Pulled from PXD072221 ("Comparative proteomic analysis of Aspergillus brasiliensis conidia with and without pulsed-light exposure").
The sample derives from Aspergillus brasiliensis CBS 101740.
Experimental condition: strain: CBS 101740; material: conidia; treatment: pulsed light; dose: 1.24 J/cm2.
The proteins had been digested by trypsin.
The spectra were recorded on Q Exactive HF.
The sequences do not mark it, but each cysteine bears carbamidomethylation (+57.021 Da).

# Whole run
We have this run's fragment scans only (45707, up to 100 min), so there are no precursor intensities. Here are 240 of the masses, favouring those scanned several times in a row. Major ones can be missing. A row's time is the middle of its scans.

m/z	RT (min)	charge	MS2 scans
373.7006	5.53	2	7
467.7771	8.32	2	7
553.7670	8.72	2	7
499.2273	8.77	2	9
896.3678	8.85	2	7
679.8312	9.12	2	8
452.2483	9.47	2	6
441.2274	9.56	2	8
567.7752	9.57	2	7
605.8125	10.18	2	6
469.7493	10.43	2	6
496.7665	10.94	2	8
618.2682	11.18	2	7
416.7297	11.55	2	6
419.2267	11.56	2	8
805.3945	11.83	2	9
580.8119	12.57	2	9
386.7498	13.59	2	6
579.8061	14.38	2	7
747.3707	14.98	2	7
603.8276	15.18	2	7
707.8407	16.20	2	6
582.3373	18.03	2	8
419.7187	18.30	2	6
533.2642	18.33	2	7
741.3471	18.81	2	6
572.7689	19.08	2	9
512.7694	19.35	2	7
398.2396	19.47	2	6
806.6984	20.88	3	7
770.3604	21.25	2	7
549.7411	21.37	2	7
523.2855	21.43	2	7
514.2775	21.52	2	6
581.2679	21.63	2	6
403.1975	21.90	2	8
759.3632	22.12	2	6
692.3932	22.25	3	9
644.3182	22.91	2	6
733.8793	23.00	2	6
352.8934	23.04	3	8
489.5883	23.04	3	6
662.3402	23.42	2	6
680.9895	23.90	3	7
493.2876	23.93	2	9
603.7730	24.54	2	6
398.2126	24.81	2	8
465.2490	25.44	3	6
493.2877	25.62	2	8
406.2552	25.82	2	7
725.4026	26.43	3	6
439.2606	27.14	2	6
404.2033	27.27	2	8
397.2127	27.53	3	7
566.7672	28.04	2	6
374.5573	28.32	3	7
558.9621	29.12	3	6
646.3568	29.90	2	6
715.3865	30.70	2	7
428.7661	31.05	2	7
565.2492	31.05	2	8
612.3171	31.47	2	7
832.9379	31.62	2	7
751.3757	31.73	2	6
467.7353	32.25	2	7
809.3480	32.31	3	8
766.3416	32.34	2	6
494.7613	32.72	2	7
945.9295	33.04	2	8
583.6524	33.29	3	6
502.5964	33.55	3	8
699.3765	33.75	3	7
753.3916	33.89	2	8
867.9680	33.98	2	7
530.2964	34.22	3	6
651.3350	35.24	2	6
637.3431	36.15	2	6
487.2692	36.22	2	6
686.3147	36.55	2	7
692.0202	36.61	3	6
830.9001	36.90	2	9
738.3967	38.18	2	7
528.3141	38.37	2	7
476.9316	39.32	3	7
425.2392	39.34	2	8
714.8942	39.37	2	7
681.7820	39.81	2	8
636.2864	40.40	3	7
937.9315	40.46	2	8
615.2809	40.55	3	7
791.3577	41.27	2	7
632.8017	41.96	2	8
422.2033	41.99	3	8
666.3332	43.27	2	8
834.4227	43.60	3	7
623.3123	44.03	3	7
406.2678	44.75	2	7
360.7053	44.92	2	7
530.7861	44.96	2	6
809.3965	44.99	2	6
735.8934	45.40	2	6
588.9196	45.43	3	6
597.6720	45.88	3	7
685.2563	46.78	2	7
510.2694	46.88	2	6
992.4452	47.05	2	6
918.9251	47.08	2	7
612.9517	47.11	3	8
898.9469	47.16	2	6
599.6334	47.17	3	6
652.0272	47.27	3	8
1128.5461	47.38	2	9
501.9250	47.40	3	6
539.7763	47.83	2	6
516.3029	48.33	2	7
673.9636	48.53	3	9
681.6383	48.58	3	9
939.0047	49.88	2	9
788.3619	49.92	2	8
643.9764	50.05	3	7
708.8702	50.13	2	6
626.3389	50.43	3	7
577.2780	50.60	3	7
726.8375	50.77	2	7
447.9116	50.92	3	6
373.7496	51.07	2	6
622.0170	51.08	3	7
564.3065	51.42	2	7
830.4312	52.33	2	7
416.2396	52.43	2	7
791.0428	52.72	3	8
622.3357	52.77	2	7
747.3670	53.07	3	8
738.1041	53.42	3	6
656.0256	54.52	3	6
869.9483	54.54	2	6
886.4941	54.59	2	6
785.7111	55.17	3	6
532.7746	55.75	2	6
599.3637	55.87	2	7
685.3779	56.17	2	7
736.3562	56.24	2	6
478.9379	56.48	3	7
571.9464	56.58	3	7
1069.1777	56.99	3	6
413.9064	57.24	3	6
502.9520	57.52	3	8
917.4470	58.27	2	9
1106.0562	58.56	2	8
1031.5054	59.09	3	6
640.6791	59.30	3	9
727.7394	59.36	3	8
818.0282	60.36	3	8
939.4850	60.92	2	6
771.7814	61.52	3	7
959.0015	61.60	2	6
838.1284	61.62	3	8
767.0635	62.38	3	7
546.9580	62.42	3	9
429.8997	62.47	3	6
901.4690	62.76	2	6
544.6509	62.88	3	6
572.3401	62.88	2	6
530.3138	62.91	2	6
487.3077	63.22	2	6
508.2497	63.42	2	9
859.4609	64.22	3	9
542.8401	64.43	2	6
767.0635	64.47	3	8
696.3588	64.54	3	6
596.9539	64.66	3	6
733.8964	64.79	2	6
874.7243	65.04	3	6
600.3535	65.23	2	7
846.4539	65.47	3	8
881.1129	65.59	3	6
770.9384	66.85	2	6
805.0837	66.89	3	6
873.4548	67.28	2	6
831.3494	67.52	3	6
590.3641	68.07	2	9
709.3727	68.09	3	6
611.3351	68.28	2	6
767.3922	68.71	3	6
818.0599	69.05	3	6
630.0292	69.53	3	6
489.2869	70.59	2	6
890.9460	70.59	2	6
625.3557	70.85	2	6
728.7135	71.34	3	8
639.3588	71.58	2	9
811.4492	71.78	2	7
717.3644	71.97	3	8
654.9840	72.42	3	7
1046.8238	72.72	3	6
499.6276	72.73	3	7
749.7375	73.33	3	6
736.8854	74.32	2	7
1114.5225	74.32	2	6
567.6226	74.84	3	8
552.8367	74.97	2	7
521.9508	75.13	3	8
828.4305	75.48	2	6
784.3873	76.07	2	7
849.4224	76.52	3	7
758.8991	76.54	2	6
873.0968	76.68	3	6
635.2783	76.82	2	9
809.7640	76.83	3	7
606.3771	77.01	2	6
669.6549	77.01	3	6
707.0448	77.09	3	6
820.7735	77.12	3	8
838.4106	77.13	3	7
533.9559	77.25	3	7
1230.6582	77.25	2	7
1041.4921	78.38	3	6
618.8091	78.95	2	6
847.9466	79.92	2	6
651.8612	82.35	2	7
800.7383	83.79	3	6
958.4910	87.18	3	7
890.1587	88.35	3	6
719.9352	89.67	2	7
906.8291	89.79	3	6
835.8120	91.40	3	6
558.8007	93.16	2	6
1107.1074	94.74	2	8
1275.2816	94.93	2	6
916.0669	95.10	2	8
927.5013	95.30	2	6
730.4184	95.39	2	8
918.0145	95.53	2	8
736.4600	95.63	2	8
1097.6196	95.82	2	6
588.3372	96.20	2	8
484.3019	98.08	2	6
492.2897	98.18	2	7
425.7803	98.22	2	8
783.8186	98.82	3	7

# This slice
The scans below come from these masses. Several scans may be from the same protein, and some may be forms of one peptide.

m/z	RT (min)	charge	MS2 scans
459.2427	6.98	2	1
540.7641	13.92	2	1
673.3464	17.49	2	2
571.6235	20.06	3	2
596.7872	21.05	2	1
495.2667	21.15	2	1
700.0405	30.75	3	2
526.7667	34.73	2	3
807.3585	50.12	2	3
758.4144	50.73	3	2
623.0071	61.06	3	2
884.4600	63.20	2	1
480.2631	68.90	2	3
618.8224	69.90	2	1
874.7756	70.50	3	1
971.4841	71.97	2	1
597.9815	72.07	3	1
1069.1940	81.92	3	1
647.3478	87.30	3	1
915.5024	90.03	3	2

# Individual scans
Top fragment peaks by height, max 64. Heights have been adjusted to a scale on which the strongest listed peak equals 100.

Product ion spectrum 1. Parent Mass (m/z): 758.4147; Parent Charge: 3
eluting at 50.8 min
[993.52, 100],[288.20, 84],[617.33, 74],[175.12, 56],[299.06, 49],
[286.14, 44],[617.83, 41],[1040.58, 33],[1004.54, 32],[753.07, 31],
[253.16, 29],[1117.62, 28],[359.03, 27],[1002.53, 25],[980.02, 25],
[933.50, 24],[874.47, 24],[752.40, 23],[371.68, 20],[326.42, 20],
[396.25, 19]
First choice: unassigned

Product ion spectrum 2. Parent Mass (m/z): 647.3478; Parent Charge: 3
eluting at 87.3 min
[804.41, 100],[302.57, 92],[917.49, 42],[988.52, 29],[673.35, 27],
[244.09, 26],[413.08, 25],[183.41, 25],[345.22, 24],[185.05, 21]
First choice: NEPLSGAVIAAIMQEAGLR 0.90
From: 26S proteasome regulatory subunit 6B homolog (ASPBRDRAFT_51768, A0A1L9UWL8)
Annotated peaks:
* 244.09 = b(2)
* 345.22 = y(3)
* 673.35 = y(6)
* 804.41 = y(7)
* 917.49 = y(8)
* 988.52 = y(9)

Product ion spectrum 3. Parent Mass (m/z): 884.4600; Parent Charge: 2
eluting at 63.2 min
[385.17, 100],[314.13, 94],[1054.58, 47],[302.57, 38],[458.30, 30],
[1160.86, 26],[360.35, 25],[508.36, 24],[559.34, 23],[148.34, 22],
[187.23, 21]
First choice: (ac)-GDVAVETPANNVTPLTK 0.90
From: 26S proteasome regulatory subunit 6B homolog (ASPBRDRAFT_51768, A0A1L9UWL8)
Annotated peaks:
* 314.13 = b(3)
* 385.17 = b(4)
* 458.30 = y(4)
* 559.34 = y(5)
* 1054.58 = y(10)

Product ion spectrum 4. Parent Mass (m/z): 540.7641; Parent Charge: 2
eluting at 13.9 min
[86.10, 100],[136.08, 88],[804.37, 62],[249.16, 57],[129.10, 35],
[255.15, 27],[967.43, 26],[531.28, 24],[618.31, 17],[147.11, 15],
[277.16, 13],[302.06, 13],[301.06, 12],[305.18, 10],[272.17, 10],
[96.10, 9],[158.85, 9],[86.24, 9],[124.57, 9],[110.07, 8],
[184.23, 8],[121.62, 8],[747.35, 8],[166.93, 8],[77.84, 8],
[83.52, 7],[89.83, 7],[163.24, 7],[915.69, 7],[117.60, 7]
First choice: IYGESPESAK 0.99
From: Glutathione S-transferase (ASPBRDRAFT_161948, A0A1L9U5W7)
Annotated peaks:
* 86.10 = imm(L/I)
* 129.10 = y(1)-H2O
* 136.08 = imm(Y)
* 147.11 = y(1)
* 249.16 = a(2)
* 277.16 = b(2)
* 305.18 = y(3)
* 531.28 = y(5)
* 618.31 = y(6)
* 747.35 = y(7)
* 804.37 = y(8)
* 967.43 = y(9)

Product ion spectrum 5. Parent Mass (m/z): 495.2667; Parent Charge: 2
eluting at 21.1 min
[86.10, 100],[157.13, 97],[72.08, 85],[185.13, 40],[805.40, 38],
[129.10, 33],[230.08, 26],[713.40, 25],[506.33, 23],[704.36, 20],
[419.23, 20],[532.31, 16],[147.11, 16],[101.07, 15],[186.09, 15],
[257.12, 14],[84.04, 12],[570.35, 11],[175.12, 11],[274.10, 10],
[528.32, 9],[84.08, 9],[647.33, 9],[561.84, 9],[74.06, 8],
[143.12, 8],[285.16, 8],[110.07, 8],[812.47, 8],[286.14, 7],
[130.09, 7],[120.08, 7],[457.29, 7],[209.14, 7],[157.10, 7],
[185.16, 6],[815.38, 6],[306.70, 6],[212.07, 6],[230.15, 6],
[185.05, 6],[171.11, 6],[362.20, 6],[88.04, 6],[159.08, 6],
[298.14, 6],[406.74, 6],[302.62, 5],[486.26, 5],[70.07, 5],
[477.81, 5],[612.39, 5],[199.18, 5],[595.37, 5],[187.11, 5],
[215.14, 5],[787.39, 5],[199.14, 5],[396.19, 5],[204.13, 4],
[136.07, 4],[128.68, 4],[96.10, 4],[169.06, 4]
First choice: ALTGDLGGSAK 0.99
From: Isocitrate dehydrogenase [NAD] subunit 2, mitochondrial (ASPBRDRAFT_511333, A0A1L9UPW0)
Annotated peaks:
* 74.06 = imm(T)
* 84.08 = imm(K-NH3)
* 86.10 = imm(L/I)
* 88.04 = imm(D)
* 129.10 = y(1)-H2O
* 130.09 = y(1)-NH3
* 143.12 = internal-LG-CO
* 147.11 = y(1)
* 157.13 = a(2)
* 159.08 = internal-TG
* 171.11 = internal-LG
* 185.13 = b(2)
* 215.14 = internal-LT
* 274.10 = internal-TGD
* 286.14 = internal-GDL
* 362.20 = y(4)
* 419.23 = y(5)
* 486.26 = parent-H2O 2+
* 532.31 = y(6)
* 647.33 = y(7)
* 704.36 = y(8)
* 787.39 = y(9)-H2O
* 805.40 = y(9)

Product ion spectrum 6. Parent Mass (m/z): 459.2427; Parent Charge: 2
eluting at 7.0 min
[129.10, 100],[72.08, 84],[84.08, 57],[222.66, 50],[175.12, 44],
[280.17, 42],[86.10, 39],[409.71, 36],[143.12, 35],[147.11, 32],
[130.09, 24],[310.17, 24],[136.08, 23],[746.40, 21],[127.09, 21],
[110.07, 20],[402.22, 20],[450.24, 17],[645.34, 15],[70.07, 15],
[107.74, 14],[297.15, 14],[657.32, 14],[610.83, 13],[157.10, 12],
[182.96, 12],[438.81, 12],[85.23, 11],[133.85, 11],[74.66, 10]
First choice: not identified

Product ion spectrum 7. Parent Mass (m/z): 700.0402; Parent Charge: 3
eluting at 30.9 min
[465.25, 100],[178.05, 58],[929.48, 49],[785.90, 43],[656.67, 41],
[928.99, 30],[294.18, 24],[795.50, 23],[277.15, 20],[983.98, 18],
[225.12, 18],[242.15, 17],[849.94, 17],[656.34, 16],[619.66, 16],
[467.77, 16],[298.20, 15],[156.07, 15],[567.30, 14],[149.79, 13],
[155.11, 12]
First choice: IQGTKGEIQVDGPAFRPER 0.60; else another sequence or form 0.40
From: D-xylose 1-dehydrogenase (NADP(+), D-xylono-1,5-lactone-forming) (ASPBRDRAFT_176823, A0A1L9UN42), if the peptide is right
Annotated peaks:
* 225.12 = b(2)-NH3
* 242.15 = b(2)
* 465.25 = y(8) 2+
* 619.66 = y(17) 3+
* 785.90 = y(14) 2+
* 849.94 = y(15) 2+
* 928.99 = y(17) 2+
* 929.48 = y(8)

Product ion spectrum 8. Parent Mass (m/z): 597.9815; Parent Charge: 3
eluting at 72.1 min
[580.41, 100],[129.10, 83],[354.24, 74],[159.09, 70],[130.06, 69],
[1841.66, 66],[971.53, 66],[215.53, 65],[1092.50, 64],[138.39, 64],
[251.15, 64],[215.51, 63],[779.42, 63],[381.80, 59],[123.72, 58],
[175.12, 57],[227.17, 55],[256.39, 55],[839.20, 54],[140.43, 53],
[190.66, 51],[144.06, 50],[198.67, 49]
First choice: none found

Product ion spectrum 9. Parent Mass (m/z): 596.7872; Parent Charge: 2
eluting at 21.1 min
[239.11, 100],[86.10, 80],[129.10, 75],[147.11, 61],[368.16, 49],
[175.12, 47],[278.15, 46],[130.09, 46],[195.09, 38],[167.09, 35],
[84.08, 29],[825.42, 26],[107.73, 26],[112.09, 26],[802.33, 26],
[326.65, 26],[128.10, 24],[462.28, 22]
First choice: THEYAEAIMK 0.99
From: Isocitrate dehydrogenase [NAD] subunit 2, mitochondrial (ASPBRDRAFT_511333, A0A1L9UPW0)
Annotated peaks:
* 84.08 = imm(K-NH3)
* 86.10 = imm(L/I)
* 129.10 = y(1)-H2O
* 130.09 = y(1)-NH3
* 147.11 = y(1)
* 239.11 = b(2)
* 278.15 = y(2)
* 368.16 = b(3)
* 462.28 = y(4)
* 802.33 = b(7)
* 825.42 = y(7)

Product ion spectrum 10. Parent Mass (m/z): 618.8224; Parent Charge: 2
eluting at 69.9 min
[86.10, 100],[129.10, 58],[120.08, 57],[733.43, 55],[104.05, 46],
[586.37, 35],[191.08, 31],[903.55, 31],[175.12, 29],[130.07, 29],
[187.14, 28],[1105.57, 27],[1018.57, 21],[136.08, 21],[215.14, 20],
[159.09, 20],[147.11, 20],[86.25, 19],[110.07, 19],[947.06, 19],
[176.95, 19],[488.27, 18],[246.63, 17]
First choice: MSDGLFLNLAR 0.99
From: Isocitrate dehydrogenase [NAD] subunit 2, mitochondrial (ASPBRDRAFT_511333, A0A1L9UPW0)
Annotated peaks:
* 86.10 = imm(L/I)
* 104.05 = imm(M)
* 120.08 = imm(F)
* 175.12 = y(1)
* 191.08 = a(2)
* 586.37 = y(5)
* 733.43 = y(6)
* 903.55 = y(8)
* 1018.57 = y(9)

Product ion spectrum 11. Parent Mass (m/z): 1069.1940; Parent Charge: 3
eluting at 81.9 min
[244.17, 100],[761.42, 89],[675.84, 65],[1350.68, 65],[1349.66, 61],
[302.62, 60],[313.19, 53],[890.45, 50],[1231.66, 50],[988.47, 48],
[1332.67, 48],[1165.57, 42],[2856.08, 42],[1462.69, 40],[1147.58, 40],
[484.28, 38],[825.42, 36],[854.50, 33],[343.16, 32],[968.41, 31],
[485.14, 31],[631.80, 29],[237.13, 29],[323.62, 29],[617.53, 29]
First choice: none found

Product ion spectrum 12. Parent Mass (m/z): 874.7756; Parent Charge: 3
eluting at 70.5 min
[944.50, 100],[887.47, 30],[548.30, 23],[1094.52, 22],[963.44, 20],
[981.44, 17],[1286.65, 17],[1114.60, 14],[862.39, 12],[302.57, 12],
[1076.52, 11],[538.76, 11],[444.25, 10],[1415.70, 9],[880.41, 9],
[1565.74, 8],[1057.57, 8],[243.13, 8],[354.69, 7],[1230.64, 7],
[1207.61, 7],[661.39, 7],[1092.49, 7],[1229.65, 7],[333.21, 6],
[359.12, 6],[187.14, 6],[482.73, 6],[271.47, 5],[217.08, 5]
First choice: DTDGKYTVTLIEGDGIGPEISQSVK 0.99
From: Isocitrate dehydrogenase [NAD] subunit 2, mitochondrial (ASPBRDRAFT_511333, A0A1L9UPW0)
Annotated peaks:
* 217.08 = b(2)
* 243.13 = internal-IE
* 333.21 = y(3)
* 359.12 = internal-EGDG
* 444.25 = y(8) 2+
* 538.76 = b(10)-H2O 2+
* 548.30 = y(5)
* 661.39 = y(6)
* 862.39 = b(8)-H2O
* 880.41 = b(8)
* 887.47 = y(8)
* 944.50 = y(9)
* 963.44 = b(9)-H2O
* 981.44 = b(9)
* 1057.57 = y(10)
* 1076.52 = b(10)-H2O
* 1094.52 = b(10)
* 1114.60 = y(11)
* 1207.61 = b(11)
* 1229.65 = y(12)
* 1230.64 = y(12) 13C
* 1286.65 = y(13)
* 1415.70 = y(14)
* 1565.74 = b(15)

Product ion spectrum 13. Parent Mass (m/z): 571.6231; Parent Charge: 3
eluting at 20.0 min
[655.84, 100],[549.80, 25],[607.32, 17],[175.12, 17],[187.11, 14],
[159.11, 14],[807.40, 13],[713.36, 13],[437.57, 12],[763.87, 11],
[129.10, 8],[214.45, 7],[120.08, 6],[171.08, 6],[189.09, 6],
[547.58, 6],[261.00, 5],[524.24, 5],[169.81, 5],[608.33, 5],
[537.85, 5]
First choice: VSTDPDEANTARPAIR 0.90
From: D-xylose 1-dehydrogenase (NADP(+), D-xylono-1,5-lactone-forming) (ASPBRDRAFT_176823, A0A1L9UN42)
Annotated peaks:
* 159.11 = a(2)
* 171.08 = internal-ST-H2O
* 175.12 = y(1)
* 187.11 = b(2)
* 189.09 = internal-ST
* 549.80 = y(10) 2+
* 607.32 = y(11) 2+
* 655.84 = y(12) 2+
* 713.36 = y(13) 2+
* 763.87 = y(14) 2+
* 807.40 = y(15) 2+

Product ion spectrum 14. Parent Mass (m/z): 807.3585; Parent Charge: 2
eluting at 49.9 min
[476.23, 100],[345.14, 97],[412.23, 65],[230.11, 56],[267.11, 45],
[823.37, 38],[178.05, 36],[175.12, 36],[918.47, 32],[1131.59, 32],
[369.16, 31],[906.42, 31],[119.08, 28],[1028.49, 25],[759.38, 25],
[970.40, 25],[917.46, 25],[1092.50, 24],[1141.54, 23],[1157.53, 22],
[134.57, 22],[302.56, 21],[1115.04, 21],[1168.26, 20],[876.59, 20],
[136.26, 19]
First choice: not identified

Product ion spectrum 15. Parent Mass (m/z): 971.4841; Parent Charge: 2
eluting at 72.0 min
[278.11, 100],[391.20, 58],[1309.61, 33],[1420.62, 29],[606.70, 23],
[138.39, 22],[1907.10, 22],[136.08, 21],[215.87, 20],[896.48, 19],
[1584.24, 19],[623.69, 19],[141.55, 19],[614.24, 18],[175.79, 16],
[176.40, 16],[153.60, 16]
First choice: YNIIQSDLEDAYAAQVK with an M+1 precursor 0.60; else another sequence or form 0.40
From: 26S proteasome regulatory subunit 6B homolog (ASPBRDRAFT_51768, A0A1L9UWL8), if the peptide is right
Annotated peaks:
* 136.08 = imm(Y)
* 278.11 = b(2)
* 391.20 = b(3)
* 1309.61 = y(12)

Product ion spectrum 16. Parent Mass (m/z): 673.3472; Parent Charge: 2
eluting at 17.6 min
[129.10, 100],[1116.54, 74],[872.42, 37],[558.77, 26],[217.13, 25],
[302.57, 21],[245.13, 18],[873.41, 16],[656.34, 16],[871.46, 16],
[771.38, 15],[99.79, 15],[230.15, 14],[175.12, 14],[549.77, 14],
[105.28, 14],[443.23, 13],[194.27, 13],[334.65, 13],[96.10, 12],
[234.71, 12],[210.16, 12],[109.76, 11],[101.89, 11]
First choice: TKPFTDVNPNGR 0.99
From: Glutathione S-transferase (ASPBRDRAFT_161948, A0A1L9U5W7)
Annotated peaks:
* 175.12 = y(1)
* 217.13 = internal-PF-CO
* 230.15 = b(2)
* 245.13 = internal-PF
* 443.23 = y(4)
* 549.77 = y(10)-H2O 2+
* 558.77 = y(10) 2+
* 656.34 = y(6)
* 771.38 = y(7)
* 872.42 = y(8)
* 1116.54 = y(10)

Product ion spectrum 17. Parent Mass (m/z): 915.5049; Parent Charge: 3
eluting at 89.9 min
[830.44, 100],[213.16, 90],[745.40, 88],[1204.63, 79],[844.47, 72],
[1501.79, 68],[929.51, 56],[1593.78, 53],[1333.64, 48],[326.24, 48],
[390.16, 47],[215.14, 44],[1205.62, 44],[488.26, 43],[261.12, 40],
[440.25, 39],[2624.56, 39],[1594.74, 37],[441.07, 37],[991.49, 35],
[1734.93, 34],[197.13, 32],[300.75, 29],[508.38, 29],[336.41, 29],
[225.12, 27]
First choice: VLIILEELNLPYESSWVELENLK with an M+1 precursor 0.90
From: Glutathione S-transferase (ASPBRDRAFT_161948, A0A1L9U5W7)
Annotated peaks:
* 213.16 = b(2)
* 326.24 = b(3)
* 390.16 = internal-PYE
* 745.40 = y(6)
* 844.47 = y(7)
* 1204.63 = y(10)
* 1333.64 = y(11)
* 1593.78 = y(13)

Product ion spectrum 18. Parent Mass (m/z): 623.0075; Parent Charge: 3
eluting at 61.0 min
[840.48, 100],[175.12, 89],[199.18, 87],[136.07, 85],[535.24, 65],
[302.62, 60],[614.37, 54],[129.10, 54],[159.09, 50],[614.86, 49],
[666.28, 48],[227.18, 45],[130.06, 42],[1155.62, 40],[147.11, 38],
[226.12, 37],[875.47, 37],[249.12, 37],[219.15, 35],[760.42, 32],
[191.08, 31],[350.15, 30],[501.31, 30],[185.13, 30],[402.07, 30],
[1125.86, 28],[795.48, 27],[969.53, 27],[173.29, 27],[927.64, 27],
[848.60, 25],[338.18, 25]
First choice: LLANGDKWEPEIAAAIR 0.90
From: 4Fe-4S ferredoxin-type domain-containing protein (ASPBRDRAFT_155819, A0A1L9UGH1)
Annotated peaks:
* 159.09 = imm(W)
* 175.12 = y(1)
* 199.18 = a(2)
* 227.18 = b(2)
* 501.31 = y(5)
* 840.48 = y(8)
* 969.53 = y(9)
* 1155.62 = y(10)

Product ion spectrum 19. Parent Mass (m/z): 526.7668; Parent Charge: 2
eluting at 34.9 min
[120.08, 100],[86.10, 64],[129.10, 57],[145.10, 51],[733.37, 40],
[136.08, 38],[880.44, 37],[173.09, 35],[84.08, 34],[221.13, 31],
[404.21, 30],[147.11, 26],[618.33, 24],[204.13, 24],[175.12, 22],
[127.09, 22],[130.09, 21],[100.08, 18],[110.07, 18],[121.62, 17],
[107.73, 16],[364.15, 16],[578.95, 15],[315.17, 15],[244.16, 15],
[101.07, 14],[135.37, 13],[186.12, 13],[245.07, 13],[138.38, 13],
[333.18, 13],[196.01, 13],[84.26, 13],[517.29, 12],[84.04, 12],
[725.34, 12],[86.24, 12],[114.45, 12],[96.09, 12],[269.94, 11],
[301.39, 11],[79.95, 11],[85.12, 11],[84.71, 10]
First choice: ATFDTLAEGK 0.99
From: Isocitrate dehydrogenase [NAD] subunit 2, mitochondrial (ASPBRDRAFT_511333, A0A1L9UPW0)
Annotated peaks:
* 84.04 = imm(E-H2O)
* 84.08 = imm(K-NH3)
* 86.10 = imm(L/I)
* 120.08 = imm(F)
* 129.10 = y(1)-H2O
* 130.09 = y(1)-NH3
* 145.10 = a(2)
* 147.11 = y(1)
* 173.09 = b(2)
* 186.12 = y(2)-H2O
* 204.13 = y(2)
* 315.17 = y(3)-H2O
* 333.18 = y(3)
* 364.15 = internal-TFD
* 404.21 = y(4)
* 517.29 = y(5)
* 618.33 = y(6)
* 733.37 = y(7)
* 880.44 = y(8)

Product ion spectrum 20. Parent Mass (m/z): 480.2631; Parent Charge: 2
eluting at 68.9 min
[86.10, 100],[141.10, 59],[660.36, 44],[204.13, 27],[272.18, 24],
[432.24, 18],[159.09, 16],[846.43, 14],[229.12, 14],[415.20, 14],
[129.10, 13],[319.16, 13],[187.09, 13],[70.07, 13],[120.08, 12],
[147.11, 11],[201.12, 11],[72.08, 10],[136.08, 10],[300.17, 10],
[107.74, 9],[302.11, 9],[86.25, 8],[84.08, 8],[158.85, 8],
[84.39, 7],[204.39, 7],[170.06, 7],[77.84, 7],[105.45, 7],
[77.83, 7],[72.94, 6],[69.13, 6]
First choice: LWDILDGK 0.99
From: Transcriptional repressor Tup1 N-terminal domain-containing protein (ASPBRDRAFT_77492, A0A1L9UC97)
Annotated peaks:
* 84.08 = imm(K-NH3)
* 86.10 = imm(L/I)
* 129.10 = y(1)-H2O
* 147.11 = y(1)
* 159.09 = imm(W)
* 201.12 = internal-DI-CO
* 204.13 = y(2)
* 229.12 = internal-DI
* 272.18 = a(2)
* 300.17 = b(2)
* 302.11 = internal-WD
* 319.16 = y(3)
* 415.20 = b(3)
* 432.24 = y(4)
* 660.36 = y(6)
* 846.43 = y(7)

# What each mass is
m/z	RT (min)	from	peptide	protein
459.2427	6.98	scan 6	no label	-
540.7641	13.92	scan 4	IYGESPESAK	Glutathione S-transferase (A0A1L9U5W7)
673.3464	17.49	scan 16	TKPFTDVNPNGR	Glutathione S-transferase (A0A1L9U5W7)
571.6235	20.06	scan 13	VSTDPDEANTARPAIR	D-xylose 1-dehydrogenase (NADP(+), D-xylono-1,5-lactone-forming) (A0A1L9UN42)
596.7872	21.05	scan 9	THEYAEAIMK	Isocitrate dehydrogenase [NAD] subunit 2, mitochondrial (A0A1L9UPW0)
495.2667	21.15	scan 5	ALTGDLGGSAK	Isocitrate dehydrogenase [NAD] subunit 2, mitochondrial (A0A1L9UPW0)
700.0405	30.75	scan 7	IQGTKGEIQVDGPAFRPER (uncertain)	D-xylose 1-dehydrogenase (NADP(+), D-xylono-1,5-lactone-forming) (A0A1L9UN42), if the peptide is right
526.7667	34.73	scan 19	ATFDTLAEGK	Isocitrate dehydrogenase [NAD] subunit 2, mitochondrial (A0A1L9UPW0)
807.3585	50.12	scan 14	no label	-
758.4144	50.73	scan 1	no label	-
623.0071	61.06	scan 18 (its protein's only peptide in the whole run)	LLANGDKWEPEIAAAIR	4Fe-4S ferredoxin-type domain-containing protein (A0A1L9UGH1) (rests on one peptide)
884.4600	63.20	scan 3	(ac)-GDVAVETPANNVTPLTK	26S proteasome regulatory subunit 6B homolog (A0A1L9UWL8)
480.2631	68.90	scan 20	LWDILDGK	Transcriptional repressor Tup1 N-terminal domain-containing protein (A0A1L9UC97)
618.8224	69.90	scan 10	MSDGLFLNLAR	Isocitrate dehydrogenase [NAD] subunit 2, mitochondrial (A0A1L9UPW0)
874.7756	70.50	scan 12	DTDGKYTVTLIEGDGIGPEISQSVK	Isocitrate dehydrogenase [NAD] subunit 2, mitochondrial (A0A1L9UPW0)
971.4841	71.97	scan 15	YNIIQSDLEDAYAAQVK with an M+1 precursor (uncertain)	26S proteasome regulatory subunit 6B homolog (A0A1L9UWL8), if the peptide is right
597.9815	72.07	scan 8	no label	-
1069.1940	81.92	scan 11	no label	-
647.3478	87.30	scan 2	NEPLSGAVIAAIMQEAGLR	26S proteasome regulatory subunit 6B homolog (A0A1L9UWL8)
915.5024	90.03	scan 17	VLIILEELNLPYESSWVELENLK with an M+1 precursor	Glutathione S-transferase (A0A1L9U5W7)

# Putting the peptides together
- Scans 2 and 3: 2 peptides of 26S proteasome regulatory subunit 6B homolog (ASPBRDRAFT_51768, A0A1L9UWL8). These scans cover residues 2-18 and 369-387 of its 486 residues. Scan 15 may belong here too.
- Scans 4, 16 and 17: 3 peptides of Glutathione S-transferase (ASPBRDRAFT_161948, A0A1L9U5W7). These scans cover residues 21-55 and 127-136 of its 228 residues.
- Scans 5, 9, 10, 12 and 19: 5 peptides of Isocitrate dehydrogenase [NAD] subunit 2, mitochondrial (ASPBRDRAFT_511333, A0A1L9UPW0). These scans cover residues 50-74, 228-238 and 353-383 of its 385 residues.